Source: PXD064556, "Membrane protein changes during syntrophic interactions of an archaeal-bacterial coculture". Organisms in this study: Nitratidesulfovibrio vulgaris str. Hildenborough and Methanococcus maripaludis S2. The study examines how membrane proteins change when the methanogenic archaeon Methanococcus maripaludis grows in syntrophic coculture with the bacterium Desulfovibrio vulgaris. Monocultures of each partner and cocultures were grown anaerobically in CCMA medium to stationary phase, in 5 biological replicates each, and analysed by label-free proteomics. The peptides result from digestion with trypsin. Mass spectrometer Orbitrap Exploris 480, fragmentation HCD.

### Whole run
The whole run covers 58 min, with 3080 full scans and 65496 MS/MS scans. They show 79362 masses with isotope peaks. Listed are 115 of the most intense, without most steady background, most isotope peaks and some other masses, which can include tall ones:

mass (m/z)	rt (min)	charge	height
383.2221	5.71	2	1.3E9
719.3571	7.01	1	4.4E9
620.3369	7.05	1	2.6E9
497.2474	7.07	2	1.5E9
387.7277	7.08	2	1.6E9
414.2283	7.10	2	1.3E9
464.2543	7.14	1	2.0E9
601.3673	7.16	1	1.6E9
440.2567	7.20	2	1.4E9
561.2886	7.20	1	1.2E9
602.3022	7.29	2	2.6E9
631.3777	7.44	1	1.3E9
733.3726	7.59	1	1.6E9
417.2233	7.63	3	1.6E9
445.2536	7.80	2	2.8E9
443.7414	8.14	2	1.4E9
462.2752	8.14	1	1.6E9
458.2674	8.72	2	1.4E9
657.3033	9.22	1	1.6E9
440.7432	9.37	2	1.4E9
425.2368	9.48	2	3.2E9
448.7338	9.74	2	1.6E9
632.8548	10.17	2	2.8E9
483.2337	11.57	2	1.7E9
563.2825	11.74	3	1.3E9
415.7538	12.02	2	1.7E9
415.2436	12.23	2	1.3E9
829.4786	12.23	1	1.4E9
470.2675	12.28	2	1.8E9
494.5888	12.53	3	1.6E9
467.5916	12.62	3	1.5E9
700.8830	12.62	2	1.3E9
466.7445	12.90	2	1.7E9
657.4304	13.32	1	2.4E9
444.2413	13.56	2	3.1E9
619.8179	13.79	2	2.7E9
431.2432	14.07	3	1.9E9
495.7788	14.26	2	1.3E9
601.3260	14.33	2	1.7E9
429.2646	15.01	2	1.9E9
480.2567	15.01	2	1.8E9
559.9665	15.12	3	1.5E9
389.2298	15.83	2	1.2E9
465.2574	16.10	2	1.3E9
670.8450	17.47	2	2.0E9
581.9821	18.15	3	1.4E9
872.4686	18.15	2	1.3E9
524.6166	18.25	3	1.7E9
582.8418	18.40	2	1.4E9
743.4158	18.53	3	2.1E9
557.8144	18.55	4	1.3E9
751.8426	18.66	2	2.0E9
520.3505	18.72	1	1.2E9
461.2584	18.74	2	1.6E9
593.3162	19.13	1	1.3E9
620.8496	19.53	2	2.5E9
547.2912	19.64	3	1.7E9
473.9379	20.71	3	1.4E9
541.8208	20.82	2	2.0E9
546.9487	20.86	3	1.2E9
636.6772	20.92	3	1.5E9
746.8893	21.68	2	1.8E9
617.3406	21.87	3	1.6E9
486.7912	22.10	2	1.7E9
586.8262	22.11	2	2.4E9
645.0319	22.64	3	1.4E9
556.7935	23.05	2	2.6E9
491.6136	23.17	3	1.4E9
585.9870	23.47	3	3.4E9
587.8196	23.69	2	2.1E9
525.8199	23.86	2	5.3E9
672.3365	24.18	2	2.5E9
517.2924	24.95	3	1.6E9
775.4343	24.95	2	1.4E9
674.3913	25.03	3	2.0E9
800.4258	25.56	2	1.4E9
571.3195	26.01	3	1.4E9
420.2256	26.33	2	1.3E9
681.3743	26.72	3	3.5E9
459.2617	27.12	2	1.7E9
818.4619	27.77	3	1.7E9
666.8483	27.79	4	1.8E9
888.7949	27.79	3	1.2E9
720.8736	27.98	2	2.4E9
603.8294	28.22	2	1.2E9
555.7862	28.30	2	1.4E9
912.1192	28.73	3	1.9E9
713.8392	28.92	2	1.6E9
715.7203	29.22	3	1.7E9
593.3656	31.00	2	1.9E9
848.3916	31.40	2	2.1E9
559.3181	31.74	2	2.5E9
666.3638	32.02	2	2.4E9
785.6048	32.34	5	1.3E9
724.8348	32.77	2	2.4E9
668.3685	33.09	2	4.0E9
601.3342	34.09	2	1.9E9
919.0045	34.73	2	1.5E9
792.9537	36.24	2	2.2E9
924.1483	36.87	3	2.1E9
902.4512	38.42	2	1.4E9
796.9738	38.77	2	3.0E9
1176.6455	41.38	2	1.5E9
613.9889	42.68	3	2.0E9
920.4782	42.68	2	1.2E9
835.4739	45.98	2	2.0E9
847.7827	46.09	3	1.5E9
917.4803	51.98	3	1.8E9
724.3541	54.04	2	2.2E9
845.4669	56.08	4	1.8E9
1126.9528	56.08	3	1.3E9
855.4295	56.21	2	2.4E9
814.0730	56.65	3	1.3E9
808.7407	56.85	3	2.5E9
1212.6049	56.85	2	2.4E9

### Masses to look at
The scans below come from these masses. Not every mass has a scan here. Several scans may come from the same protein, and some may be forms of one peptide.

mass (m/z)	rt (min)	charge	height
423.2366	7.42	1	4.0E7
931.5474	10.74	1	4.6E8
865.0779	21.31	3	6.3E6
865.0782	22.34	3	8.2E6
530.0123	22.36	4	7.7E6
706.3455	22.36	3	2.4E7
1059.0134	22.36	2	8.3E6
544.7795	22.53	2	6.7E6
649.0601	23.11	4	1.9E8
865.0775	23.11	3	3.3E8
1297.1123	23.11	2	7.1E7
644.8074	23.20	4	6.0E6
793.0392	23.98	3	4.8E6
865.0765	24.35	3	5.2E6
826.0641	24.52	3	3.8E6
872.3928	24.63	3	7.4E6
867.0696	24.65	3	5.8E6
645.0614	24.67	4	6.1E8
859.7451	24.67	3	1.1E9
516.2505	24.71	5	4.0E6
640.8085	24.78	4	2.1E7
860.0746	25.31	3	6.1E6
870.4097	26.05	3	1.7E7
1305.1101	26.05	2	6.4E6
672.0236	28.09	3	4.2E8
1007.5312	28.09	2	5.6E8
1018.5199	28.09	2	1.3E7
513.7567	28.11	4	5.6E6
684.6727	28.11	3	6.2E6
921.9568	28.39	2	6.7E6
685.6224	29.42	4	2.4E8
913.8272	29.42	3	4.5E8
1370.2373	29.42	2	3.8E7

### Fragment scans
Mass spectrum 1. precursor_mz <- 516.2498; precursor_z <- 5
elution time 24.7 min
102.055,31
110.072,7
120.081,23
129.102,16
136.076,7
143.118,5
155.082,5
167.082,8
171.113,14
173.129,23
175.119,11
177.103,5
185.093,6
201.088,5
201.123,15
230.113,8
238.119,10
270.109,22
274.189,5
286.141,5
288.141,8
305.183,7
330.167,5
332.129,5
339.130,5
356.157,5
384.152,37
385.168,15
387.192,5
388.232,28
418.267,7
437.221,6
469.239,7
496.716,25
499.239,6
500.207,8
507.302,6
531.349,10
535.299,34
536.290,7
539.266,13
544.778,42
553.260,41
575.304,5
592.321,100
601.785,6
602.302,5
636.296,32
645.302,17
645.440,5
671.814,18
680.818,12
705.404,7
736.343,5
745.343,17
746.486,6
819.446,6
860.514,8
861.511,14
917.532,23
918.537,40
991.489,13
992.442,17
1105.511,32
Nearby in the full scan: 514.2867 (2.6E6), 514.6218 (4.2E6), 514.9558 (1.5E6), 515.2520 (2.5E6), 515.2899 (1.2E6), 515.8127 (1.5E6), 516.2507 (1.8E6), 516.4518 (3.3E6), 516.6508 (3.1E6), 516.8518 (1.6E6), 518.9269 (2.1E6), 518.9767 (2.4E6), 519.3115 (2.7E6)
Peaks accounted for:
y1+ +R: 175.119
y2+ +V: 274.189
y3+ +N: 388.232
y4+ +F: 535.299
y5+ +G: 592.321
y6+ +I: 705.404
y7+ +N: 819.446
y9+ +GD: 991.489
y10++ +P: 544.778
b2+ +TV: 201.123
b3+ +E: 330.167
b8++: 496.716
b9+ +L: 1105.511
b9++: 553.260
b10++ +P: 601.785
b11++ +S: 645.302
b12++ +A: 680.818
b13++ +E: 745.343
b11-H2O++: 636.296
b12-H2O++: 671.814
b13-H2O++: 736.343
a2+: 173.129
internal-PG: 155.082
internal-PS-H2O: 167.082
internal-PS: 185.093
internal-AE: 201.088
internal-PGD: 270.109
internal-PGDN: 384.152
E immonium: 102.055
H immonium: 110.072
F immonium: 120.081
Best hit: TVEMHHEQLPSAEPGDNIGFNVR (prob. 99%)
Source protein: Elongation factor 1-alpha (tuf, Q6LXI1)
Probable second peptide in the scan: IGDTIILTGK, charge 2, m/z 515.81; its peaks: b2+ 171.113, b3+ 286.141, y3+ 305.183, y4+ 418.267, y5+ 531.349, y8+ 860.514, y9+ 917.532

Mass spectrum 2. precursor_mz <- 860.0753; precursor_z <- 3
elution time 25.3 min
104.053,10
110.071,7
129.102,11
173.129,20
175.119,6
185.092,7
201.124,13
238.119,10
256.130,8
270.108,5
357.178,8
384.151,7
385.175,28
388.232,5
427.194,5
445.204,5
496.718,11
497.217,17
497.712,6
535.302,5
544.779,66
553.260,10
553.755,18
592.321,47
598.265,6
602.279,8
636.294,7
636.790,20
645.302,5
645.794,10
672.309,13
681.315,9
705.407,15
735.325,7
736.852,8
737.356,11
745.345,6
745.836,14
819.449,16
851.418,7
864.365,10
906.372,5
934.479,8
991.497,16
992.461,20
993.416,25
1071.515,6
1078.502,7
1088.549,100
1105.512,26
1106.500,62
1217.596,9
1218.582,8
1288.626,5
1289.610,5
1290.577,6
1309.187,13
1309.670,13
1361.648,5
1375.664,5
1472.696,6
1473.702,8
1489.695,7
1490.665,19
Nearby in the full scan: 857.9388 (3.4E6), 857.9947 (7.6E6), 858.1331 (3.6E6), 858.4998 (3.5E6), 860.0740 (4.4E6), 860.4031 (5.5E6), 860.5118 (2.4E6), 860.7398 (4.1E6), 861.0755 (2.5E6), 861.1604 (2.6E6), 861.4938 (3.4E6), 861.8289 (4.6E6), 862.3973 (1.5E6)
Compared with scan 1, this peptide measures about 0.99 Da heavier. Shared peaks include that scan's y1+, y3+, y4+, y5+, y6+, y7+, y9+ and y10++. Moved by the same mass, divided by the ion's charge: that scan's b9+ to 1106.500, b9++ to 553.755, b10++ to 602.279, b11++ to 645.794, b12++ to 681.315.
Peaks accounted for:
y1+ +R: 175.119
y3+ +NV: 388.232
y4+ +F: 535.302
y5+ +G: 592.321
y6+ +I: 705.407
y7+ +N: 819.449
y8+ +D: 934.479
y9+ +G: 991.497
y10+ +P: 1088.549
y10++: 544.779
y11+ +E: 1217.596
y12+ +A: 1288.626
y13+ +S: 1375.664
y14++ +P: 736.852
b2+ +TV: 201.124
b5+ +EMH: 598.265
b6+ +H: 735.325
b7+ +E: 864.365
b8+ +Q[+0.9840]: 993.416
b9+ +L: 1106.500
b9++: 553.755
b10++ +P: 602.279
b11+ +S: 1290.577
b11++: 645.794
b12++ +A: 681.315
b13+ +E: 1490.665
b13++: 745.836
y10-NH3+: 1071.515
b11-H2O++: 636.790
b12-H2O++: 672.309
a2+: 173.129
a9+: 1078.502
parent++: 1289.610
internal-PS: 185.092
internal-PSA-H2O: 238.119
internal-PSA: 256.130
internal-PGD: 270.108
internal-PGDN: 384.151
internal-PSAE: 385.175
internal-VEMH: 497.217
M immonium: 104.053
H immonium: 110.071
y14++ iso1: 737.356
Best hit: TVEMHHEQ[+0.9840]LPSAEPGDNIGFNVR (prob. 95%)
Source protein: Elongation factor 1-alpha (tuf, Q6LXI1)

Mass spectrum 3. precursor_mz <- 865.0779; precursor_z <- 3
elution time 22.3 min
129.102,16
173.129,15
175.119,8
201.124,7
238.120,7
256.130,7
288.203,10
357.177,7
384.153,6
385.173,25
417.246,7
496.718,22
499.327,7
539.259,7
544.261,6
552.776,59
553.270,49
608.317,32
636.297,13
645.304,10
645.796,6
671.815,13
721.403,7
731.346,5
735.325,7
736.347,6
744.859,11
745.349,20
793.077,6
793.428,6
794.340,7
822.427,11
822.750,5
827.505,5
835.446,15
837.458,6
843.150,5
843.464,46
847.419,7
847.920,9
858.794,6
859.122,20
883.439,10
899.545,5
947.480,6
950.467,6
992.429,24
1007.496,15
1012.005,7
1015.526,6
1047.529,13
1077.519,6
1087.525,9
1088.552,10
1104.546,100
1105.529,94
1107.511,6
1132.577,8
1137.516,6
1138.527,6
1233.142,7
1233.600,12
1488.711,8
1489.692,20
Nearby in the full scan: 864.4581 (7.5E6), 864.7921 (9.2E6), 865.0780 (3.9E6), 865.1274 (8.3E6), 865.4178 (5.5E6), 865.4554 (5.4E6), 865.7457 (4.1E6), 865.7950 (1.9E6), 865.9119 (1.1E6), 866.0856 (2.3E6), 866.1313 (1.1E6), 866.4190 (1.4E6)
Peaks accounted for: none
Best hit: unidentified

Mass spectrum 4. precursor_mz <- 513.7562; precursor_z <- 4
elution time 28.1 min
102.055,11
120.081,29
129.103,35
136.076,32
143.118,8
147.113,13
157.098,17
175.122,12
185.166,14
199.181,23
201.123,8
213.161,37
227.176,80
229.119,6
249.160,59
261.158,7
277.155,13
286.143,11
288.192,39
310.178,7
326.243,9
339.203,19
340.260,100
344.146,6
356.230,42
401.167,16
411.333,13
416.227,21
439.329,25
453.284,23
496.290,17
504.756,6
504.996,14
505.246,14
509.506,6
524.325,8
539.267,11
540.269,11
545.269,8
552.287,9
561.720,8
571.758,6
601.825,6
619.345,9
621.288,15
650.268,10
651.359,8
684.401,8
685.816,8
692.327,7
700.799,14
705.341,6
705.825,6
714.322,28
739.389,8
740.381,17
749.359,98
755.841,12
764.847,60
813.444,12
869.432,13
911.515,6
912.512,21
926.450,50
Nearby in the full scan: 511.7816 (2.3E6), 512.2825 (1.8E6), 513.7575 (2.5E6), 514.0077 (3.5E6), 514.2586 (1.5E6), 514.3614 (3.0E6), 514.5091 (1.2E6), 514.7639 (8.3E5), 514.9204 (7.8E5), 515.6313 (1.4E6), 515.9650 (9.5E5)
Peaks accounted for:
y1+ +K: 147.113
y5+: 619.345
y5++: 310.178
y9++: 571.758
y10++ +V: 621.288
y11++ +E: 685.816
y12++ +G: 714.322
y13++ +T: 764.847
b3+ +KLN: 356.230
b4+ +P: 453.284
b5+ +A: 524.325
y1-H2O+: 129.103
y13-H2O++: 755.841
b3-NH3+: 339.203
parent-NH3++++: 509.506
internal-GEV: 286.143
E immonium: 102.055
F immonium: 120.081
Best hit: KLNPATGEVLEENPDFLK + a calcium ion in place of two protons (+37.947 Da) (site open) (prob. 90%)
Source protein: Elongation factor 1-alpha (tuf, Q6LXI1)

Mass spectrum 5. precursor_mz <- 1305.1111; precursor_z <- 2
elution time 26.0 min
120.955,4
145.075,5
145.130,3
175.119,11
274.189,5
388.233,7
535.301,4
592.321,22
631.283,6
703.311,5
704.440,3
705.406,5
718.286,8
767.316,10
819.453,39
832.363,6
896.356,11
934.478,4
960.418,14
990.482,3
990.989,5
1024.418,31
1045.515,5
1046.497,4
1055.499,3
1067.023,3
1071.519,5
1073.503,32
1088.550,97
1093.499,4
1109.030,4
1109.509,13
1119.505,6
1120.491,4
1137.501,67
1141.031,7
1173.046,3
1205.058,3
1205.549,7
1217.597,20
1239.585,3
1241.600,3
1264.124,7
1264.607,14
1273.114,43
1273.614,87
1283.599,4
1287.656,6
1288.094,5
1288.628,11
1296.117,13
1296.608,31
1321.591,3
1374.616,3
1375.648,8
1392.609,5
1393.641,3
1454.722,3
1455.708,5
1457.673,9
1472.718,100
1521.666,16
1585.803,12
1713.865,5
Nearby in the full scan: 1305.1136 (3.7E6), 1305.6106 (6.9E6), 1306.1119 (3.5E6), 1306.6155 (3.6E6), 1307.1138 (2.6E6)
Relative to scan 1, the neutral mass is about 32.00 Da heavier. Shared peaks include scan 1's y1+, y2+, y3+, y4+, y5+, y6+ and y7+. Moved by the same mass: scan 1's b9+ to 1137.501.
Peaks accounted for:
y1+ +R: 175.119
y2+ +V: 274.189
y3+ +N: 388.233
y4+ +F: 535.301
y5+ +G: 592.321
y6+ +I: 705.406
y7+ +N: 819.453
y8+ +D: 934.478
y10+ +PG: 1088.550
y11+ +E: 1217.597
y12+ +A: 1288.628
y13+ +S: 1375.648
y14+ +P: 1472.718
y15+ +L: 1585.803
y16+ +Q: 1713.865
y18++ +HE: 990.482
y21++ +EM[+31.9898]H: 1205.058
b6+: 767.316
b7+ +E: 896.356
b8+ +Q: 1024.418
b9+ +L: 1137.501
b11+ +PS: 1321.591
b12+ +A: 1392.609
b13+ +E: 1521.666
y10-NH3+: 1071.519
y14-H2O+: 1454.722
y14-NH3+: 1455.708
b9-H2O+: 1119.505
b12-H2O+: 1374.616
a9+: 1109.509
parent-H2O++: 1296.117
parent-NH3++: 1296.608
y18++ iso1: 990.989
y21++ iso1: 1205.549
Best hit: TVEM[+31.9898]HHEQLPSAEPGDNIGFNVR (prob. 90%)
Source protein: Elongation factor 1-alpha (tuf, Q6LXI1)

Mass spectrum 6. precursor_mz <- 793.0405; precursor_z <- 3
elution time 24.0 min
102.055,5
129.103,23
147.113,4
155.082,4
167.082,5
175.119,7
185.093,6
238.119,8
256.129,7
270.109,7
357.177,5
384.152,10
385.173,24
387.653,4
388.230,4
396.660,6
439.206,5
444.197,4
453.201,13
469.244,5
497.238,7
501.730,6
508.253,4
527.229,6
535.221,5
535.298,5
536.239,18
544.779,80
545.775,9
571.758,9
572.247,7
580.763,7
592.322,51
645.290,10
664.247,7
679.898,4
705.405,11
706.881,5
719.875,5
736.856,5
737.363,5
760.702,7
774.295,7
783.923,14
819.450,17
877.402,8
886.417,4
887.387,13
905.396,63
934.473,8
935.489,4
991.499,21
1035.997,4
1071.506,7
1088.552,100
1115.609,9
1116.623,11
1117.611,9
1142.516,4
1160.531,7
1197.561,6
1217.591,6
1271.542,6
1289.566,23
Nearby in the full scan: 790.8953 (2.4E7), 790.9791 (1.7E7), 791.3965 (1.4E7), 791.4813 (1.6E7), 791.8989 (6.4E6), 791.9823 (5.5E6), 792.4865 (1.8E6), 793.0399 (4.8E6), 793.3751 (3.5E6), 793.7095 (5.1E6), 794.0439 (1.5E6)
Relative to scan 1, the neutral mass is about 200.11 Da lighter. Recurring here: scan 1's y1+, y3+, y4+, y5+, y6+, y7+, y9+ and y10++. Shifted by that mass, divided by the ion's charge: scan 1's b8++ to 396.660 (b6++ here), b9+ to 905.396 (b7+ here), b9++ to 453.201 (b7++ here), b10++ to 501.730 (b8++ here), b12++ to 580.763 (b10++ here).
Peaks accounted for:
y1+ +R: 175.119
y3+ +NV: 388.230
y4+ +F: 535.298
y5+ +G: 592.322
y6+ +I: 705.405
y7+ +N: 819.450
y8+ +D: 934.473
y9+ +G: 991.499
y10+ +P: 1088.552
y10++: 544.779
y11+ +E: 1217.591
y14++ +PSA: 736.856
b5+: 664.247
b6++ +Q: 396.660
b7+ +L: 905.396
b7++: 453.201
b8++ +P: 501.730
b10+ +SA: 1160.531
b10++: 580.763
b11+ +E: 1289.566
b11++: 645.290
b6-H2O+: 774.295
b6-H2O++: 387.653
b7-H2O+: 887.387
b7-H2O++: 444.197
b9-H2O++: 536.239
b10-H2O+: 1142.516
b10-H2O++: 571.758
b10-NH3++: 572.247
b11-H2O+: 1271.542
a1+: 102.055
a7+: 877.402
internal-PG: 155.082
internal-PS-H2O: 167.082
internal-PS: 185.093
internal-PSA-H2O: 238.119
internal-PSA: 256.129
internal-PGD: 270.109
internal-PGDN: 384.152
internal-PSAE: 385.173
internal-PGDNI: 497.238
internal-HEQL: 508.253
y14++ iso1: 737.363
Best hit: EMHHEQLPSAEPGDNIGFNVR (prob. 99%)
Source protein: Elongation factor 1-alpha (tuf, Q6LXI1)

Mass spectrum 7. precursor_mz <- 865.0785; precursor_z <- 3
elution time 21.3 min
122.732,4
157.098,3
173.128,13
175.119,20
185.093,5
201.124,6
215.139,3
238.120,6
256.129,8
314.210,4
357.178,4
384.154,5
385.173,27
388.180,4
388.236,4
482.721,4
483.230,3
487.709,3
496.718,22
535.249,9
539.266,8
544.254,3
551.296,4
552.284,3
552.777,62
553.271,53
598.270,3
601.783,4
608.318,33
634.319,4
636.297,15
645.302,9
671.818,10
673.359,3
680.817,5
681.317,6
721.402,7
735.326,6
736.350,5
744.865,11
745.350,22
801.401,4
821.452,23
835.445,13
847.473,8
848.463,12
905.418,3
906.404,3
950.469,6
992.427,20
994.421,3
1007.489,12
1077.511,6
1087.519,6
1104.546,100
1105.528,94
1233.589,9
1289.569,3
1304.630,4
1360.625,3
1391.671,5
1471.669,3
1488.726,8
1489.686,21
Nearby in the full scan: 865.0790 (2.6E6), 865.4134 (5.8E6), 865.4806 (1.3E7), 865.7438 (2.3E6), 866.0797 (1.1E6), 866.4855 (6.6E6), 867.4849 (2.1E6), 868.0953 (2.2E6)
Peaks accounted for: none
Best hit: unknown

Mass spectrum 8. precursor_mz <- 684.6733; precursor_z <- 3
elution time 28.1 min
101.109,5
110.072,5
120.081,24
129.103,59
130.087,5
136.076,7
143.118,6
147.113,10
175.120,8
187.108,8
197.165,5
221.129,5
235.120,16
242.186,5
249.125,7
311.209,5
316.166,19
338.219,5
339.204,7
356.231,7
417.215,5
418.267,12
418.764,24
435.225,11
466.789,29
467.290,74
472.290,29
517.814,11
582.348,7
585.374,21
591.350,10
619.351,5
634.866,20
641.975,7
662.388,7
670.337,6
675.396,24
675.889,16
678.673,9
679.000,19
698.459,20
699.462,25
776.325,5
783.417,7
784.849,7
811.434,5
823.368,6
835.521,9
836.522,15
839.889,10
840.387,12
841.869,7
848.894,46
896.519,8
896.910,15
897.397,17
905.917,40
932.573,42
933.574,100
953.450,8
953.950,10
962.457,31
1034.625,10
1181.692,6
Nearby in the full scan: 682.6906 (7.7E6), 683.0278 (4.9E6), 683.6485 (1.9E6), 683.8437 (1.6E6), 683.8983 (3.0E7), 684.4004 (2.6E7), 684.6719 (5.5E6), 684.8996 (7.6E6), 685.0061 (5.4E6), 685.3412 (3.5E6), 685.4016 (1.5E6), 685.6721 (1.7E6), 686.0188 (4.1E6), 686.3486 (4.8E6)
Peaks accounted for:
y1+ +K: 147.113
y5+: 619.351
y15++: 848.894
y16++ +N: 905.917
y17++ +L: 962.457
y17+++: 641.975
b2+ +KL: 242.186
b3+ +N: 356.231
b8+: 811.434
b15++: 823.368
b16++ +F: 896.910
b17++ +L: 953.450
y1-H2O+: 129.103
y1-NH3+: 130.087
y15-H2O++: 839.889
y15-NH3++: 840.387
y16-NH3++: 897.397
y17-NH3++: 953.950
b3-H2O+: 338.219
b3-NH3+: 339.204
a1+: 101.109
parent-H2O+++: 678.673
parent-NH3+++: 679.000
F immonium: 120.081
Best hit: KLNPATGEVLEENPDFLK + a calcium ion in place of two protons (+37.947 Da) (site open) (prob. 40%); or something else (prob. 60%)
Source protein: Elongation factor 1-alpha (tuf, Q6LXI1), if the peptide is right

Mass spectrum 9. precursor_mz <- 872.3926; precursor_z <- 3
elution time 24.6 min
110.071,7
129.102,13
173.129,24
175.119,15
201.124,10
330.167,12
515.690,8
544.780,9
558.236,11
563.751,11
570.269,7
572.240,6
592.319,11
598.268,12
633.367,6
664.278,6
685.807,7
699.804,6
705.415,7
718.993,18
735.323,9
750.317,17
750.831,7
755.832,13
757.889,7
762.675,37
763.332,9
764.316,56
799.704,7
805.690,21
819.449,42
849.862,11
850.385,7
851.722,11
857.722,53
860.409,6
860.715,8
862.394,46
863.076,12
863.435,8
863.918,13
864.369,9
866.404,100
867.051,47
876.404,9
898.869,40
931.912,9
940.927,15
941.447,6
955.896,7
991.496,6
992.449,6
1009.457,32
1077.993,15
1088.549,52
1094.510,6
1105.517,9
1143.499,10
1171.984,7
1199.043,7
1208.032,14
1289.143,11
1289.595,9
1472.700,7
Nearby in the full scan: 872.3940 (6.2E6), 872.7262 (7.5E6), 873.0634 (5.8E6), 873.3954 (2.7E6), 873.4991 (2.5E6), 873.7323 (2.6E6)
Peaks accounted for: none
Best hit: no peptide assigned

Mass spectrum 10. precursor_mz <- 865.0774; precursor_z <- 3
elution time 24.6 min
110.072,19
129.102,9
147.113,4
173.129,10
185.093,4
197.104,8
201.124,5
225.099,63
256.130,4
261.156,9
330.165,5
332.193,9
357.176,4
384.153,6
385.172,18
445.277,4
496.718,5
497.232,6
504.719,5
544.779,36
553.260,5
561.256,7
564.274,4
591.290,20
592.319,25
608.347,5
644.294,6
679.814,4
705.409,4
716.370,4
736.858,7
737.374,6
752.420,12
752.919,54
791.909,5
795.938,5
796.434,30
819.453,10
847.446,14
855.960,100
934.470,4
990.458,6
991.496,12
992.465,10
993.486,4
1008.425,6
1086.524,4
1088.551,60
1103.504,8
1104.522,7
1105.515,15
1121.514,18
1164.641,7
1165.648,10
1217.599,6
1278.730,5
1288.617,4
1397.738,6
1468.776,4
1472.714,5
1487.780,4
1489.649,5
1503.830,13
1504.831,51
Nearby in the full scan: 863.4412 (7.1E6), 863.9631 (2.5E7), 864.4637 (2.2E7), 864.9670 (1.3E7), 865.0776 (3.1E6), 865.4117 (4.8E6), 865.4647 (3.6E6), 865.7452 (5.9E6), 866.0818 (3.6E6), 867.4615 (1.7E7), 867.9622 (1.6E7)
Compared with scan 1, the neutral mass is about 16.00 Da heavier. Recurring here: that scan's b2+, b3+, y5+, y6+, y7+, y9+ and y10++. Shifted by that mass, divided by the ion's charge: scan 1's b8++ to 504.719, b9+ to 1121.514, b9++ to 561.256.
Peaks accounted for:
y5+: 592.319
y6+ +I: 705.409
y7+ +N: 819.453
y8+ +D: 934.470
y9+ +G: 991.496
y10+ +P: 1088.551
y10++: 544.779
y11+ +E: 1217.599
y12+ +A: 1288.617
y14+ +PS: 1472.714
y14++: 736.858
b2+ +TV: 201.124
b3+ +E: 330.165
b8+: 1008.425
b8++: 504.719
b9+ +L: 1121.514
b9++: 561.256
b20++: 1103.504
b11-H2O++: 644.294
b12-H2O++: 679.814
b18-H2O++: 992.465
a2+: 173.129
internal-PSA: 256.130
internal-PGDN: 384.153
internal-PSAE: 385.172
H immonium: 110.072
Best hit: TVEM[+15.9949]HHEQLPSAEPGDNIGFNVR (prob. 99%)
Source protein: Elongation factor 1-alpha (tuf, Q6LXI1)

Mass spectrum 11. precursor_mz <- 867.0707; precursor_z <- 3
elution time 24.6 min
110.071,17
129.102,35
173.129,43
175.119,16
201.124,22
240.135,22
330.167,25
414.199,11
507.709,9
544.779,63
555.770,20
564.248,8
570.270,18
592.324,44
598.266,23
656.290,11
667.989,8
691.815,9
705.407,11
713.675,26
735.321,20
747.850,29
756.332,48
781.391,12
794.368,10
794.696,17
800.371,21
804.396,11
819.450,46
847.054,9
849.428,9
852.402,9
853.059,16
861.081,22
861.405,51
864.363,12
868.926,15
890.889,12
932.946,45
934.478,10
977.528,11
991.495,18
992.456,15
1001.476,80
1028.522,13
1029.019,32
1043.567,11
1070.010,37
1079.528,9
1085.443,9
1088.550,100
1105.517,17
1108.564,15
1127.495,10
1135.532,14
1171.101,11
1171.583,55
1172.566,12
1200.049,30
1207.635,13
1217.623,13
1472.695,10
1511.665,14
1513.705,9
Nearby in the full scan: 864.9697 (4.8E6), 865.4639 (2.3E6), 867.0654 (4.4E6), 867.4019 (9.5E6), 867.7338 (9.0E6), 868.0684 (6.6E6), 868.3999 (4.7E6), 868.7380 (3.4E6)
Against scan 1, the neutral mass is about 21.98 Da heavier. Recurring here: scan 1's b2+, b3+, y1+, y5+, y6+, y7+, y9+ and y10++. Moved by the same mass, divided by the ion's charge: scan 1's b8++ to 507.709, b9+ to 1127.495, b9++ to 564.248, b11++ to 656.290, b12++ to 691.815.
Peaks accounted for:
y1+ +R: 175.119
y5+: 592.324
y6+ +I: 705.407
y7+ +N: 819.450
y8+ +D: 934.478
y9+ +G: 991.495
y10+ +P: 1088.550
y10++: 544.779
y17++: 932.946
y18++ +H: 1001.476
y19++ +H: 1070.010
y20++ +M: 1135.532
y21++ +E: 1200.049
y21+++: 800.371
b2+ +TV: 201.124
b3+ +E: 330.167
b5+ +MH: 598.266
b6+ +H: 735.321
b8++ +E[+21.9819]Q: 507.709
b9+ +L: 1127.495
b9++: 564.248
b11++ +PS: 656.290
b12++ +A: 691.815
b13+ +E: 1511.665
b13++: 756.332
b16++ +PGD: 890.889
a2+: 173.129
a5+: 570.270
parent-NH3+++: 861.405
H immonium: 110.071
Best hit: TVEMHHEQLPSAEPGDNIGFNVR plus a sodium ion in place of a proton (+21.982 Da), site not determined (prob. 90%)
Source protein: Elongation factor 1-alpha (tuf, Q6LXI1)

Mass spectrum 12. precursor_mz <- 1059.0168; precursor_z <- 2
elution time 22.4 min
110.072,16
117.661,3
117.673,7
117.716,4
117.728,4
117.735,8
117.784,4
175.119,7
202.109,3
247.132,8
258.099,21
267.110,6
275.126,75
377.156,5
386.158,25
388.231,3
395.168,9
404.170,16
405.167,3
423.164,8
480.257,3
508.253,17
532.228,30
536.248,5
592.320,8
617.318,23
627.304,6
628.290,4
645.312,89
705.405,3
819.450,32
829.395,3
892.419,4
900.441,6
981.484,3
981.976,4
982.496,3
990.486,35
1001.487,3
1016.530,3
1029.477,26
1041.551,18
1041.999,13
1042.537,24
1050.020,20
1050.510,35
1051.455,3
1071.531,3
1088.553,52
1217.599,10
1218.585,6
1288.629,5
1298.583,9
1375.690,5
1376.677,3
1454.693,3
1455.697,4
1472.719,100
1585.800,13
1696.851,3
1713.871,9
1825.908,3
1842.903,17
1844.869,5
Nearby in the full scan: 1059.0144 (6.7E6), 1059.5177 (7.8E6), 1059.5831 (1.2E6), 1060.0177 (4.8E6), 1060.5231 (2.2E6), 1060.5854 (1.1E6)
Compared with scan 6, the neutral mass is about 260.08 Da lighter. Shared peaks include scan 6's y1+, y3+, y5+, y6+, y7+, y10+ and y11+. Shifted by that mass: scan 6's b5+ to 404.170 (b3+ here), b7+ to 645.312 (b5+ here), b10+ to 900.441 (b8+ here), b11+ to 1029.477 (b9+ here).
Peaks accounted for:
y1+ +R: 175.119
y3+ +NV: 388.231
y5+ +GF: 592.320
y6+ +I: 705.405
y7+ +N: 819.450
y10+ +PGD: 1088.553
y11+ +E: 1217.599
y12+ +A: 1288.629
y14+ +PS: 1472.719
y15+ +L: 1585.800
y16+ +Q: 1713.871
y17+ +E: 1842.903
y18++ +H: 990.486
b2+ +HH: 275.126
b3+ +E: 404.170
b4+ +Q: 532.228
b5+ +L: 645.312
b7+ +PS: 829.395
b8+ +A: 900.441
b9+ +E: 1029.477
b12+ +PGD: 1298.583
y10-NH3+: 1071.531
y14-H2O+: 1454.693
y14-NH3+: 1455.697
y18-H2O++: 981.484
y18-NH3++: 981.976
b3-H2O+: 386.158
b5-H2O+: 627.304
b5-NH3+: 628.290
a2+: 247.132
a5+: 617.318
a9+: 1001.487
parent-NH3++: 1050.510
internal-HE: 267.110
internal-HEQ-H2O: 377.156
internal-HEQ: 395.168
internal-HEQL: 508.253
H immonium: 110.072
Best hit: HHEQLPSAEPGDNIGFNVR (prob. 99%)
Source protein: Elongation factor 1-alpha (tuf, Q6LXI1)

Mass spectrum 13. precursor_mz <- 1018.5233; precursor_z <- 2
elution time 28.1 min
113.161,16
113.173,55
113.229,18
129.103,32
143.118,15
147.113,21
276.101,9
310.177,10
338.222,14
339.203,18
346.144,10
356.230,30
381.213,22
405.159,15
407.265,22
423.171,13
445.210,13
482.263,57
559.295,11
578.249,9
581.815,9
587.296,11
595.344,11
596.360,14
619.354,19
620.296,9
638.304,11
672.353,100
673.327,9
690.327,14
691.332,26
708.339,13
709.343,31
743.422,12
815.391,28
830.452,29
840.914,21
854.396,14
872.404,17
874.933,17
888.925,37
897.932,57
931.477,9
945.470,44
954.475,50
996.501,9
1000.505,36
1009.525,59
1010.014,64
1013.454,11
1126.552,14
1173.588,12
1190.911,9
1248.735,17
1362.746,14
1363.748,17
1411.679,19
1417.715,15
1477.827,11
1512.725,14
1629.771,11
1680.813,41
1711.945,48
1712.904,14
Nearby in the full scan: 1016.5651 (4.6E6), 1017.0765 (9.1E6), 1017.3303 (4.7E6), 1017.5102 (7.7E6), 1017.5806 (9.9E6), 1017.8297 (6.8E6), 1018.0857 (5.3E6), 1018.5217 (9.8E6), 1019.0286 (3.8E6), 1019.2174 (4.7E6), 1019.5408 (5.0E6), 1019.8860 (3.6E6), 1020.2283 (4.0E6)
Compared with scan 4, this peptide measures about 15.96 Da lighter. Recurring here: that scan's b3+, y1+ and y5+.
Peaks accounted for:
y1+ +K: 147.113
y3+ +FL: 407.265
y5+ +PD: 619.354
y8+ +E[+21.9819]EN: 1013.454
y9+ +L: 1126.552
y12+ +GEV: 1411.679
y13+ +T: 1512.725
y15+ +PA: 1680.813
y15++: 840.914
y16++ +N: 897.932
y17++ +L: 954.475
b3+ +KLN: 356.230
b13+: 1417.715
b13++: 709.343
b15+ +PD: 1629.771
b15++: 815.391
b16++ +F: 888.925
b17++ +L: 945.470
y1-H2O+: 129.103
b3-H2O+: 338.222
b3-NH3+: 339.203
parent-H2O++: 1009.525
parent-NH3++: 1010.014
Best hit: KLNPATGEVLEENPDFLK with a sodium ion in place of a proton (+21.982 Da); the site is not settled (prob. 90%)
Source protein: Elongation factor 1-alpha (tuf, Q6LXI1)

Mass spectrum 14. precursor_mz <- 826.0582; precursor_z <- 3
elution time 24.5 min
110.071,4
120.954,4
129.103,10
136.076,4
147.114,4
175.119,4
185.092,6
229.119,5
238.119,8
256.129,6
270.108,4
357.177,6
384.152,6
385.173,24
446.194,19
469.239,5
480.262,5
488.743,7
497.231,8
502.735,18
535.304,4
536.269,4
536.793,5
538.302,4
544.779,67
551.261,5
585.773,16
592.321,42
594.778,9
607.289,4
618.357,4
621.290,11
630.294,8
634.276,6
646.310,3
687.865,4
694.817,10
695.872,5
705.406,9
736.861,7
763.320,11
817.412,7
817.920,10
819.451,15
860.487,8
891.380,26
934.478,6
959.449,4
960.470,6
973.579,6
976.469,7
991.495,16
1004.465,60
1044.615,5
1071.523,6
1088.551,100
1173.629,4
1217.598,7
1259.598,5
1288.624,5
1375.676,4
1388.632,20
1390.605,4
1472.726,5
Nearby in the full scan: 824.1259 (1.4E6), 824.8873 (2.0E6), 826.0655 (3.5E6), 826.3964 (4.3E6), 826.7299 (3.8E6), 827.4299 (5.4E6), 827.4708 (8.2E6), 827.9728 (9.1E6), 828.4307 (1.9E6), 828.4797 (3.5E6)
Relative to scan 6, this peptide measures about 99.05 Da heavier. Shared peaks include that scan's y6+, y7+, y8+, y9+, y10+, y10++, y11+ and y14++. Shifted by that mass, divided by the ion's charge: that scan's b6++ to 446.194 (b7++ here), b7+ to 1004.465 (b8+ here), b7++ to 502.735 (b8++ here), b8++ to 551.261 (b9++ here), b10+ to 1259.598 (b11+ here).
Peaks accounted for:
y1+ +R: 175.119
y4+ +FNV: 535.304
y5+ +G: 592.321
y6+ +I: 705.406
y7+ +N: 819.451
y8+ +D: 934.478
y9+ +G: 991.495
y10+ +P: 1088.551
y10++: 544.779
y11+ +E: 1217.598
y12+ +A: 1288.624
y13+ +S: 1375.676
y14+ +P: 1472.726
y14++: 736.861
b2+ +VE: 229.119
b5+ +MHH: 634.276
b6+ +E: 763.320
b7+ +Q: 891.380
b7++: 446.194
b8+ +L: 1004.465
b8++: 502.735
b9++ +P: 551.261
b10++ +S: 594.778
b11+ +A: 1259.598
b11++: 630.294
b12+ +E: 1388.632
b12++: 694.817
y10-NH3+: 1071.523
y10-NH3++: 536.269
b10-H2O++: 585.773
b11-H2O++: 621.290
a8+: 976.469
internal-PS: 185.092
internal-PSA-H2O: 238.119
internal-PSA: 256.129
internal-PGD: 270.108
internal-PGDN: 384.152
internal-PSAE: 385.173
H immonium: 110.071
Best hit: VEMHHEQLPSAEPGDNIGFNVR (prob. 90%)
Source protein: Elongation factor 1-alpha (tuf, Q6LXI1)

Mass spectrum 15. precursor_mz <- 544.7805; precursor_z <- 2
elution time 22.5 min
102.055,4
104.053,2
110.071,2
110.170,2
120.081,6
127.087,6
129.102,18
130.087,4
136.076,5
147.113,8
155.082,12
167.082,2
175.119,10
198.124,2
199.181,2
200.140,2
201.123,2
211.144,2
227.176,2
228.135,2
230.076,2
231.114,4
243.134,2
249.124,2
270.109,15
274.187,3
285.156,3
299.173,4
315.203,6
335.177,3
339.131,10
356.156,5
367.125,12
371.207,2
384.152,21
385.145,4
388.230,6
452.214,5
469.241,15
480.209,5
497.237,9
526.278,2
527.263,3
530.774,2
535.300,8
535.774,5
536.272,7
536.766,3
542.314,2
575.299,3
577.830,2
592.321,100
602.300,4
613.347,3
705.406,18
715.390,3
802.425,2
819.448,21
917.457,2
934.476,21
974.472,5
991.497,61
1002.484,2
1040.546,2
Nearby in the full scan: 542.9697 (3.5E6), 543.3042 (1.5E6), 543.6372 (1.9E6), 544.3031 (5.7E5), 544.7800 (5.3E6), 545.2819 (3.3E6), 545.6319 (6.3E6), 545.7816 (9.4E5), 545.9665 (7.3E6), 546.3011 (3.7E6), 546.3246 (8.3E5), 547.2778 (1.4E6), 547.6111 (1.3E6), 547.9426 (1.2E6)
Relative to scan 12, the neutral mass is about 1028.47 Da lighter. The peaks in common include scan 12's y1+, y3+, y5+, y6+ and y7+. Moved by the same mass: that scan's b12+ to 270.109 (b3+ here).
Peaks accounted for:
y1+ +R: 175.119
y2+ +V: 274.187
y3+ +N: 388.230
y4+ +F: 535.300
y5+ +G: 592.321
y6+ +I: 705.406
y7+ +N: 819.448
y8+ +D: 934.476
y9+ +G: 991.497
b2+ +PG: 155.082
b3+ +D: 270.109
b4+ +N: 384.152
b5+ +I: 497.237
y3-NH3+: 371.207
y5-NH3+: 575.299
y7-NH3+: 802.425
y8-NH3+: 917.457
y9-NH3+: 974.472
b4-NH3+: 367.125
b5-NH3+: 480.209
a2+: 127.087
a4+: 356.156
a5+: 469.241
parent-H2O++: 535.774
internal-NI-CO: 200.140
internal-NI: 228.135
internal-DN: 230.076
internal-NIG: 285.156
F immonium: 120.081
Best hit: PGDNIGFNVR (prob. 99%)
Source protein: Elongation factor 1-alpha (tuf, Q6LXI1)

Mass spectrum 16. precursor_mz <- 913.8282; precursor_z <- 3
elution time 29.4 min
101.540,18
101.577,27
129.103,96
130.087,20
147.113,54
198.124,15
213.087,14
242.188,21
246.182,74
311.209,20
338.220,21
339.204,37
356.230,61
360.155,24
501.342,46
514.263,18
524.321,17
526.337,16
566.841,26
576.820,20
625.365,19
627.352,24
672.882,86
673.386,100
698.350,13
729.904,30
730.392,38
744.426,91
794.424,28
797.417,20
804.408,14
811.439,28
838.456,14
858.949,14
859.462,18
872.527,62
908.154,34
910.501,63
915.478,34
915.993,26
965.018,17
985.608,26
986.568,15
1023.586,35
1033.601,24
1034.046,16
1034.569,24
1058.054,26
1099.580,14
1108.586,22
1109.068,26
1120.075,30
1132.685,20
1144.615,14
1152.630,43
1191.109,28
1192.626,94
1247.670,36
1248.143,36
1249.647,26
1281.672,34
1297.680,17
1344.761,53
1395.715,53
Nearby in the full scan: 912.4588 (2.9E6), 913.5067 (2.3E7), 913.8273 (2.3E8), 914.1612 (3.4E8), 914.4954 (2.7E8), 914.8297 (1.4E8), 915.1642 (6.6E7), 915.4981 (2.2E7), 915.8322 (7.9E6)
Relative to scan 4, this peptide measures about 687.47 Da heavier. Shared peaks include scan 4's b3+, b5+ and y1+. Moved by the same mass, divided by the ion's charge: scan 4's y10++ to 965.018 (y18++ here), y12++ to 1058.054 (y20++ here), y13++ to 1108.586 (y21++ here).
Peaks accounted for:
y1+ +K: 147.113
y2+ +V: 246.182
y5+ +AAI: 501.342
y7+ +GD: 673.386
y8+ +A: 744.426
y9+ +K: 872.527
y10+ +L: 985.608
y11+ +F: 1132.685
y11++: 566.841
y13+ +PD: 1344.761
y13++: 672.882
y14++ +N: 729.904
y15++ +E: 794.424
y16++ +E: 858.949
y18++ +VL: 965.018
y20++ +GE: 1058.054
y21++ +T: 1108.586
y23++ +PA: 1192.626
y24++ +N: 1249.647
b2+ +KL: 242.188
b3+ +N: 356.230
b5+ +PA: 524.321
b6+ +T: 625.365
b8+ +GE: 811.439
b9+ +V: 910.501
b10+ +L: 1023.586
b11+ +E: 1152.630
b11++: 576.820
b12+ +E: 1281.672
b13+ +N: 1395.715
b15++ +PD: 804.408
b19++: 1034.046
b21++ +GD: 1120.075
b23++ +AA: 1191.109
y1-H2O+: 129.103
y1-NH3+: 130.087
y21-H2O++: 1099.580
y25-NH3++: 1297.680
b3-H2O+: 338.220
b3-NH3+: 339.204
parent-NH3+++: 908.154
internal-PD: 213.087
internal-PDF: 360.155
Best hit: KLNPATGEVLEENPDFLKAGDAAIVK (prob. 99%)
Source protein: Elongation factor 1-alpha (tuf, Q6LXI1)

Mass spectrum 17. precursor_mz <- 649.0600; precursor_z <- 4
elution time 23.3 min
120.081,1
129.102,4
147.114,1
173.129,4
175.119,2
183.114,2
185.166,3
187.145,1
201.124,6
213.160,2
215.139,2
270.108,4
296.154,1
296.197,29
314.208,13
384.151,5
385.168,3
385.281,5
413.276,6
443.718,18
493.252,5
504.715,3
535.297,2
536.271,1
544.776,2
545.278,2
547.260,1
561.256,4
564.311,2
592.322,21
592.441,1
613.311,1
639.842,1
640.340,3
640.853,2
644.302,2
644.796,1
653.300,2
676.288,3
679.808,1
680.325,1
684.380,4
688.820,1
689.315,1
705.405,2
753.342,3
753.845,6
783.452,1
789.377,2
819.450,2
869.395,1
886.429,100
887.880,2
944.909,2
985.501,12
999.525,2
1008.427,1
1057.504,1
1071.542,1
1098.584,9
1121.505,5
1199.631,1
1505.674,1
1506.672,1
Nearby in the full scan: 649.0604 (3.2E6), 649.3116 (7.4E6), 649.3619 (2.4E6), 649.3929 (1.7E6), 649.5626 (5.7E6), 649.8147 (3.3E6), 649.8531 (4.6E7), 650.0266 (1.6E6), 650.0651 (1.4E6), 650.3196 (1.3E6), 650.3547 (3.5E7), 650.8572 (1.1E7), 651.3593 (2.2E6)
The same neutral mass as scan 10, in a different charge state. Shared peaks include scan 10's b8+, b8++, b9+, b9++, y5+, y6+, y7+ and y10++.
Peaks accounted for:
y1+ +R: 175.119
y4+ +FNV: 535.297
y5+ +G: 592.322
y6+ +I: 705.405
y7+ +N: 819.450
y10++ +PGD: 544.776
b2+ +TV: 201.124
b8+: 1008.427
b8++: 504.715
b9+ +L: 1121.505
b9++: 561.256
b11++ +PS: 653.300
b12++ +A: 688.820
b13+ +E: 1505.674
b13++: 753.342
b17++: 944.909
y10-NH3++: 536.271
b2-H2O+: 183.114
b9-CH4SO+: 1057.504
b12-H2O++: 679.808
a2+: 173.129
internal-PGD: 270.108
internal-PGDN: 384.151
F immonium: 120.081
y10++ iso1: 545.278
b13++ iso1: 753.845
b13+ iso1: 1506.672
Best hit: TVEM[+15.9949]HHEQLPSAEPGDNIGFNVR (prob. 99%)
Source protein: Elongation factor 1-alpha (tuf, Q6LXI1)
Probable second peptide in the scan: VTIVPINEEER, charge 2, m/z 649.85; its peaks: b3+ 314.208, b4+ 413.276, y5+ 676.288, y6+ 789.377, y7+ 886.429, y8+ 985.501, y9+ 1098.584, y10+ 1199.631

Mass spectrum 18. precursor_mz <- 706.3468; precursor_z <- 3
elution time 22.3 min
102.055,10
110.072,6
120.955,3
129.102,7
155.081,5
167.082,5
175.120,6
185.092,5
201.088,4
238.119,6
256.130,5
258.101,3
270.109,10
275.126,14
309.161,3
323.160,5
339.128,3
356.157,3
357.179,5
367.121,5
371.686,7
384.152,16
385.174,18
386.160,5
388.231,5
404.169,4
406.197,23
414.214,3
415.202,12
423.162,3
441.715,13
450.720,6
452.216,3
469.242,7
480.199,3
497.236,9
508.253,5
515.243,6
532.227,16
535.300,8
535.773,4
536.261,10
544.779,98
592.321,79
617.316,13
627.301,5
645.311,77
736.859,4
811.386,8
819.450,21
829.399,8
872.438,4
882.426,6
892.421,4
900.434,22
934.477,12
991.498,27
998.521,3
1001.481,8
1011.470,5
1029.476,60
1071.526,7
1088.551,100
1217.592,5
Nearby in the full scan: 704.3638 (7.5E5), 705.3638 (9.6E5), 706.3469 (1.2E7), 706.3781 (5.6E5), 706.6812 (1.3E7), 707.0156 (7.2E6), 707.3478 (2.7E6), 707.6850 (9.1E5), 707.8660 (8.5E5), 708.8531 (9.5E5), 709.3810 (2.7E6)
The same neutral mass as scan 12, in a different charge state and at about the same time. Recurring here: scan 12's b8+, b9+, y1+, y3+, y5+, y7+, y10+ and y11+.
Peaks accounted for:
y1+ +R: 175.120
y3+ +NV: 388.231
y4+ +F: 535.300
y5+ +G: 592.321
y7+ +NI: 819.450
y8+ +D: 934.477
y9+ +G: 991.498
y10+ +P: 1088.551
y10++: 544.779
y11+ +E: 1217.592
y14++ +PSA: 736.859
b2+ +HH: 275.126
b3+ +E: 404.169
b4+ +Q: 532.227
b5+ +L: 645.311
b5++: 323.160
b6++ +P: 371.686
b7+ +S: 829.399
b7++: 415.202
b8+ +A: 900.434
b8++: 450.720
b9+ +E: 1029.476
b9++: 515.243
y10-NH3+: 1071.526
y10-H2O++: 535.773
y10-NH3++: 536.261
b3-H2O+: 386.160
b4-NH3++: 258.101
b5-H2O+: 627.301
b7-H2O+: 811.386
b7-H2O++: 406.197
b8-H2O+: 882.426
b8-H2O++: 441.715
b9-H2O+: 1011.470
a5+: 617.316
a8+: 872.438
a9+: 1001.481
internal-PG: 155.081
internal-PS-H2O: 167.082
internal-PS: 185.092
internal-AE: 201.088
internal-PSA-H2O: 238.119
internal-PSA: 256.130
internal-PGD: 270.109
internal-PGDN: 384.152
internal-PSAE: 385.174
internal-PGDNI: 497.236
internal-HEQL: 508.253
E immonium: 102.055
H immonium: 110.072
Best hit: HHEQLPSAEPGDNIGFNVR (prob. 99%)
Source protein: Elongation factor 1-alpha (tuf, Q6LXI1)

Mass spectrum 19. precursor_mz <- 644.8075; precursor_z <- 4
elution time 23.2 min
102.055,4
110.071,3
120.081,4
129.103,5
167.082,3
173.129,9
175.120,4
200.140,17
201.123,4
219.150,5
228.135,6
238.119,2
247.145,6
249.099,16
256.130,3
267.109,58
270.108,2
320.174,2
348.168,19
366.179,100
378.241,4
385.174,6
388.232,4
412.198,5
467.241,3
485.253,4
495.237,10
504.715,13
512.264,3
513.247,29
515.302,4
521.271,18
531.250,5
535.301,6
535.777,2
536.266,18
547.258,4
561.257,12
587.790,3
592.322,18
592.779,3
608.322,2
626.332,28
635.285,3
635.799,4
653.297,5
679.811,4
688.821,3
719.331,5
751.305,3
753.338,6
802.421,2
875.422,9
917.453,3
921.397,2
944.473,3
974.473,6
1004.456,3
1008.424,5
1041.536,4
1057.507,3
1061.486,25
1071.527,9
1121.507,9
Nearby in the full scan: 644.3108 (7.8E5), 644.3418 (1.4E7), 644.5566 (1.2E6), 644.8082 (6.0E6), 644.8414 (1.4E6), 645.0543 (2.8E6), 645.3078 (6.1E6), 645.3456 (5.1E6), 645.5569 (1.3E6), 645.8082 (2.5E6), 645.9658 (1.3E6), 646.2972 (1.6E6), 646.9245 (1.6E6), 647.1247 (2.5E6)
Peaks accounted for:
y1+ +R: 175.120
y3+ +NV: 388.232
y4+ +F: 535.301
y5+ +G: 592.322
y7+ +N[-17.0265]I: 802.421
y8+ +D: 917.453
y9+ +G: 974.473
y10+ +P: 1071.527
y10++: 536.266
b2+ +TV: 201.123
b8+: 1008.424
b8++: 504.715
b9+ +L: 1121.507
b9++: 561.257
b11++ +PS: 653.297
b12++ +A: 688.821
b13++ +E: 753.338
b9-CH4SO+: 1057.507
a2+: 173.129
internal-PSA-H2O: 238.119
internal-PSA: 256.130
internal-PGD: 270.108
internal-PSAE: 385.174
E immonium: 102.055
H immonium: 110.071
F immonium: 120.081
Best hit: TVEM[+15.9949]HHEQLPSAEPGDN[-17.0265]IGFNVR (prob. 35%); or TVEMHH[+15.9949]EQLPSAEPGDN[-17.0265]IGFNVR (prob. 20%); or TVEMH[+15.9949]HEQLPSAEPGDN[-17.0265]IGFNVR (prob. 20%); or something else (prob. 25%)
Source protein: Elongation factor 1-alpha (tuf, Q6LXI1), if the peptide is right

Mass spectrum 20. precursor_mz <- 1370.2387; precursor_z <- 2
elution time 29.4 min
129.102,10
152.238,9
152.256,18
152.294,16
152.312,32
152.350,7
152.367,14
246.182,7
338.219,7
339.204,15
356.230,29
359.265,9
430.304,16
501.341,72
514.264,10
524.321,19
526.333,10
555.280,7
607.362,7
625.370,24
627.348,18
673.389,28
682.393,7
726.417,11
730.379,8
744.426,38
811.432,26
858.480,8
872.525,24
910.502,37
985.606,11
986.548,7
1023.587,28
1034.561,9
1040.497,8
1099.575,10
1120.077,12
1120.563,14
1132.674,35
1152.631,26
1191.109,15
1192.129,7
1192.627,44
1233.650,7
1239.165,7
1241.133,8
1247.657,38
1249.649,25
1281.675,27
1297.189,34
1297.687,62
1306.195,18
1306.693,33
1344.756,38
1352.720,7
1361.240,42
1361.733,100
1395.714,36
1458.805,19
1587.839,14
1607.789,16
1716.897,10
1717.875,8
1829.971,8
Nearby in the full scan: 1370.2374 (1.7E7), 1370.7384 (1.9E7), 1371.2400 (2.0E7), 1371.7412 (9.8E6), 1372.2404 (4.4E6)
The same neutral mass as scan 16, in a different charge state and at about the same time. Shared peaks include that scan's y7+, y8+, y9+, y10+, y11+, y13+, y23++ and y24++.
Peaks accounted for:
y2+ +VK: 246.182
y3+ +I: 359.265
y4+ +A: 430.304
y5+ +A: 501.341
y7+ +GD: 673.389
y8+ +A: 744.426
y9+ +K: 872.525
y10+ +L: 985.606
y11+ +F: 1132.674
y13+ +PD: 1344.756
y14+ +N: 1458.805
y15+ +E: 1587.839
y16+ +E: 1716.897
y17+ +L: 1829.971
y23++: 1192.627
y24++ +N: 1249.649
y25++ +L: 1306.195
b3+ +KLN: 356.230
b5+ +PA: 524.321
b6+ +T: 625.370
b7+ +G: 682.393
b8+ +E: 811.432
b9+ +V: 910.502
b10+ +L: 1023.587
b11+ +E: 1152.631
b12+ +E: 1281.675
b13+ +N: 1395.714
b15+ +PD: 1607.789
b21++: 1120.077
b23++ +AA: 1191.109
b24++ +I: 1247.657
b25++ +V: 1297.189
y1-H2O+: 129.102
y8-H2O+: 726.417
y21-H2O++: 1099.575
y24-NH3++: 1241.133
y25-NH3++: 1297.687
b3-H2O+: 338.219
b3-NH3+: 339.204
b6-H2O+: 607.362
parent-H2O++: 1361.240
parent-NH3++: 1361.733
internal-PATGEV: 555.280
y25++ iso1: 1306.693
Best hit: KLNPATGEVLEENPDFLKAGDAAIVK (prob. 99%)
Source protein: Elongation factor 1-alpha (tuf, Q6LXI1)

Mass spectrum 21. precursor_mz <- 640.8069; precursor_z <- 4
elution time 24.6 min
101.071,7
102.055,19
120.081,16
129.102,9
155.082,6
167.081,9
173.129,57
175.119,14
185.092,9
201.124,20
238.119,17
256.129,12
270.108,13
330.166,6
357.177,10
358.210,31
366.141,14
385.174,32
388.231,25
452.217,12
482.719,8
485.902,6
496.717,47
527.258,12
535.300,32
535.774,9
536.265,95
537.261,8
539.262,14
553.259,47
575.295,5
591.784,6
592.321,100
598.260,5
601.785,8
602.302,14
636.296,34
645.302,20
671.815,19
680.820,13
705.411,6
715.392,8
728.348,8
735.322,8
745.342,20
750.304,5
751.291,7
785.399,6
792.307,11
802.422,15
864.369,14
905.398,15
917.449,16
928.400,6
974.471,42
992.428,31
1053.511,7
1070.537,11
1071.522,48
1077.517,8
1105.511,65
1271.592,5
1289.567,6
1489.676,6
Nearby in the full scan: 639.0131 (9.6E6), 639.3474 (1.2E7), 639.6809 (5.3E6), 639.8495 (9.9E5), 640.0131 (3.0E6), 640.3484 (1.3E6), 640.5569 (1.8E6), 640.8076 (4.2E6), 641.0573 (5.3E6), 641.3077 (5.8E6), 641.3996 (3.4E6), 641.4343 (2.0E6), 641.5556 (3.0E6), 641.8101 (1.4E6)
Relative to scan 1, this peptide measures about 17.01 Da lighter. Recurring here: scan 1's b11++, b12++, b13++, y1+, y3+, y4+, y5+ and y6+. Shifted by that mass, divided by the ion's charge: scan 1's y7+ to 802.422, y9+ to 974.471, y10++ to 536.265.
Peaks accounted for:
y1+ +R: 175.119
y3+ +NV: 388.231
y4+ +F: 535.300
y5+ +G: 592.321
y6+ +I: 705.411
y7+ +N[-17.0265]: 802.422
y8+ +D: 917.449
y9+ +G: 974.471
y10+ +P: 1071.522
y10++: 536.265
y12+ +AE: 1271.592
y14++ +PS: 728.348
b2+ +TV: 201.124
b3+ +E: 330.166
b5+ +MH: 598.260
b6+ +H: 735.322
b7+ +E: 864.369
b8+ +Q: 992.428
b8++: 496.717
b9+ +L: 1105.511
b9++: 553.259
b10++ +P: 601.785
b11++ +S: 645.302
b12++ +A: 680.820
b13+ +E: 1489.676
b13++: 745.342
b17++: 928.400
y5-NH3+: 575.295
y7-NH3+: 785.399
y10-H2O+: 1053.511
y10-H2O++: 527.258
y11-H2O++: 591.784
b12-H2O++: 671.815
a2+: 173.129
a9+: 1077.517
internal-PG: 155.082
internal-PS-H2O: 167.081
internal-PS: 185.092
internal-PSA-H2O: 238.119
internal-PSA: 256.129
internal-PGD: 270.108
internal-PSAE: 385.174
Q immonium: 101.071
E immonium: 102.055
F immonium: 120.081
Best hit: TVEMHHEQLPSAEPGDN[-17.0265]IGFNVR (prob. 75%); or something else (prob. 25%)
Source protein: Elongation factor 1-alpha (tuf, Q6LXI1), if the peptide is right

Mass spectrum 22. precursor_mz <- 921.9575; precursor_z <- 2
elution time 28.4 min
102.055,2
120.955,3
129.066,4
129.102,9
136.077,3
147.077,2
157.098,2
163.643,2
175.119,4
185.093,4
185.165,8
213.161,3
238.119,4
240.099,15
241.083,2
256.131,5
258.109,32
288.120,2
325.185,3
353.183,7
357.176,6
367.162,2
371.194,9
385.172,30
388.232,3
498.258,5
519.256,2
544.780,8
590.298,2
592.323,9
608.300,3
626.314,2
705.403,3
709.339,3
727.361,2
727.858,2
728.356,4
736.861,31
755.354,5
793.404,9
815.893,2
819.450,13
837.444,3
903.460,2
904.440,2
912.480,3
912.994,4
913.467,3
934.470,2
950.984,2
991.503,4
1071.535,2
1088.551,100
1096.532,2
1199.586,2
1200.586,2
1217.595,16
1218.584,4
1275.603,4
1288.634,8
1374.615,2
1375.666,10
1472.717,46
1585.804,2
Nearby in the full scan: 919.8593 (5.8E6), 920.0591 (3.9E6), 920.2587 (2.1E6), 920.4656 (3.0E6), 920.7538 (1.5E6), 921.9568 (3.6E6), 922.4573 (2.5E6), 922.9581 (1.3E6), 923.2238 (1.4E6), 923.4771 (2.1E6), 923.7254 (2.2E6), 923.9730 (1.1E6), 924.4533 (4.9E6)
Compared with scan 18, the neutral mass is about 274.12 Da lighter. Recurring here: that scan's y5+, y7+, y8+, y9+, y10+, y10++, y11+ and y14++. Shifted by that mass: scan 18's b4+ to 258.109 (b2+ here), b5+ to 371.194 (b3+ here), b8+ to 626.314 (b6+ here), b9+ to 755.354 (b7+ here).
Peaks accounted for:
y1+ +R: 175.119
y3+ +NV: 388.232
y5+ +GF: 592.323
y6+ +I: 705.403
y7+ +N: 819.450
y8+ +D: 934.470
y9+ +G: 991.503
y10+ +P: 1088.551
y10++: 544.780
y11+ +E: 1217.595
y12+ +A: 1288.634
y13+ +S: 1375.666
y14+ +P: 1472.717
y14++: 736.861
y15+ +L: 1585.804
y15++: 793.404
b2+ +EQ: 258.109
b3+ +L: 371.194
b6+ +PSA: 626.314
b7+ +E: 755.354
y10-NH3+: 1071.535
y11-H2O+: 1199.586
y14-H2O++: 727.858
y14-NH3++: 728.356
b2-H2O+: 240.099
b2-NH3+: 241.083
b3-H2O+: 353.183
b6-H2O+: 608.300
a1+: 102.055
a7+: 727.361
internal-PS-CO: 157.098
internal-PS: 185.093
internal-PSA-H2O: 238.119
internal-PSA: 256.131
internal-SAE: 288.120
internal-PSAE: 385.172
y11-H2O+ iso1: 1200.586
Best hit: EQLPSAEPGDNIGFNVR (prob. 99%)
Source protein: Elongation factor 1-alpha (tuf, Q6LXI1)

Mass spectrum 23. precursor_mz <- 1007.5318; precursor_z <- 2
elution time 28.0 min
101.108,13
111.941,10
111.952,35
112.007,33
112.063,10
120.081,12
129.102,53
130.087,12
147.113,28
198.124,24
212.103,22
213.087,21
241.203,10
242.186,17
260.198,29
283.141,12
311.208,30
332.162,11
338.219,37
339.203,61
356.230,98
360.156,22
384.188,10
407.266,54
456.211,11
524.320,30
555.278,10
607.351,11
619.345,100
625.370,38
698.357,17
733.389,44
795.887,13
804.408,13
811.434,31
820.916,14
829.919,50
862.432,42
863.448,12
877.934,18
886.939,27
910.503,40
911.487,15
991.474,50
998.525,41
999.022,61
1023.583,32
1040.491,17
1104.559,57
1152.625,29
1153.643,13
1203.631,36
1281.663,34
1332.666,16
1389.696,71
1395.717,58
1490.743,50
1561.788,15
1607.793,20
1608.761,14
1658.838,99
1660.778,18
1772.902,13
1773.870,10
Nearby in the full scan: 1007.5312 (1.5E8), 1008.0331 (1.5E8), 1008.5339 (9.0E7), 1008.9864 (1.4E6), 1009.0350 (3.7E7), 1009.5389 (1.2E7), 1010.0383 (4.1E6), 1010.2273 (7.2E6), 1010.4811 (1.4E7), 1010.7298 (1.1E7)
Compared with scan 13, this peptide measures about 21.98 Da lighter. Recurring here: scan 13's b3+, y1+, y3+ and y5+. Moved by the same mass, divided by the ion's charge: that scan's b13+ to 1395.717, b13++ to 698.357, b15+ to 1607.793, b15++ to 804.408, b16++ to 877.934.
Peaks accounted for:
y1+ +K: 147.113
y2+ +L: 260.198
y3+ +F: 407.266
y5+ +PD: 619.345
y6+ +N: 733.389
y7+ +E: 862.432
y8+ +E: 991.474
y9+ +L: 1104.559
y10+ +V: 1203.631
y11+ +E: 1332.666
y12+ +G: 1389.696
y13+ +T: 1490.743
y14+ +A: 1561.788
y15+ +P: 1658.838
y15++: 829.919
y16++ +N: 886.939
b2+ +KL: 242.186
b3+ +N: 356.230
b5+ +PA: 524.320
b6+ +T: 625.370
b8+ +GE: 811.434
b9+ +V: 910.503
b10+ +L: 1023.583
b11+ +E: 1152.625
b12+ +E: 1281.663
b13+ +N: 1395.717
b13++: 698.357
b15+ +PD: 1607.793
b15++: 804.408
b16++ +F: 877.934
y1-H2O+: 129.102
y1-NH3+: 130.087
y15-H2O++: 820.916
b3-H2O+: 338.219
b3-NH3+: 339.203
b6-H2O+: 607.351
b15-NH3++: 795.887
a1+: 101.108
parent-H2O++: 998.525
parent-NH3++: 999.022
internal-NP: 212.103
internal-PD: 213.087
internal-NPA: 283.141
internal-PDF: 360.156
internal-NPAT: 384.188
internal-PATGE: 456.211
internal-PATGEV: 555.278
F immonium: 120.081
Best hit: KLNPATGEVLEENPDFLK (prob. 99%)
Source protein: Elongation factor 1-alpha (tuf, Q6LXI1)

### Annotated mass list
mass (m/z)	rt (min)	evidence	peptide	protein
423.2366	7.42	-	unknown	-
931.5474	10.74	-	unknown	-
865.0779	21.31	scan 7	unknown	-
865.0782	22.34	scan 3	unknown	-
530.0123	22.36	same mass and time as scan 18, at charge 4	HHEQLPSAEPGDNIGFNVR	tuf
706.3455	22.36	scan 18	HHEQLPSAEPGDNIGFNVR	tuf
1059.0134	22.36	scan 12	HHEQLPSAEPGDNIGFNVR	tuf
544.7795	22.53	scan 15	PGDNIGFNVR	tuf
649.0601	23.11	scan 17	TVEM[+15.9949]HHEQLPSAEPGDNIGFNVR	tuf
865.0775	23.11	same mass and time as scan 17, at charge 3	TVEM[+15.9949]HHEQLPSAEPGDNIGFNVR	tuf
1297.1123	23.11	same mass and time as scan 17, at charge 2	TVEM[+15.9949]HHEQLPSAEPGDNIGFNVR	tuf
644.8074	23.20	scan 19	TVEM[+15.9949]HHEQLPSAEPGDN[-17.0265]IGFNVR (only a guess)	tuf, if the peptide is right
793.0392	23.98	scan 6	EMHHEQLPSAEPGDNIGFNVR	tuf
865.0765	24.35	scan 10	TVEM[+15.9949]HHEQLPSAEPGDNIGFNVR	tuf
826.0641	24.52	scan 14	VEMHHEQLPSAEPGDNIGFNVR	tuf
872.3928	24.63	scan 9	unknown	-
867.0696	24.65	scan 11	TVEMHHEQLPSAEPGDNIGFNVR and a sodium ion in place of a proton (+21.982 Da), position not fixed by the fragments	tuf
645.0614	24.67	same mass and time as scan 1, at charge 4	TVEMHHEQLPSAEPGDNIGFNVR	tuf
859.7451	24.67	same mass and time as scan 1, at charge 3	TVEMHHEQLPSAEPGDNIGFNVR	tuf
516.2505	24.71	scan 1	TVEMHHEQLPSAEPGDNIGFNVR	tuf
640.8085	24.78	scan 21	TVEMHHEQLPSAEPGDN[-17.0265]IGFNVR (uncertain)	tuf, if the peptide is right
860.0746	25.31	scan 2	TVEMHHEQ[+0.9840]LPSAEPGDNIGFNVR	tuf
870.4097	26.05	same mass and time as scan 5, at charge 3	TVEM[+31.9898]HHEQLPSAEPGDNIGFNVR	tuf
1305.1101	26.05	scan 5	TVEM[+31.9898]HHEQLPSAEPGDNIGFNVR	tuf
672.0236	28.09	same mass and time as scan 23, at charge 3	KLNPATGEVLEENPDFLK	tuf
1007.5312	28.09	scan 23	KLNPATGEVLEENPDFLK	tuf
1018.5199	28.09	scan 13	KLNPATGEVLEENPDFLK with a sodium ion in place of a proton (+21.982 Da) (unlocalised)	tuf
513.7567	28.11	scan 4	KLNPATGEVLEENPDFLK, carrying a calcium ion in place of two protons (+37.947 Da) at an undetermined site	tuf
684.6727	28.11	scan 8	KLNPATGEVLEENPDFLK with a calcium ion in place of two protons (+37.947 Da) (unlocalised) (only a guess)	tuf, if the peptide is right
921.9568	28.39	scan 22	EQLPSAEPGDNIGFNVR	tuf
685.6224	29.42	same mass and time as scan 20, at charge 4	KLNPATGEVLEENPDFLKAGDAAIVK	tuf
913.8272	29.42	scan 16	KLNPATGEVLEENPDFLKAGDAAIVK	tuf
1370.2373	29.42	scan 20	KLNPATGEVLEENPDFLKAGDAAIVK	tuf

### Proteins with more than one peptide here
- Scans 1, 2, 4, 5, 6, 10, 11, 12, 13, 14, 15, 16, 17, 18, 20, 22 and 23: 8 peptides of Elongation factor 1-alpha (tuf, Q6LXI1). These scans cover residues 274-296 and 360-385 of its 428 residues. Scans 8, 19 and 21 may belong here too.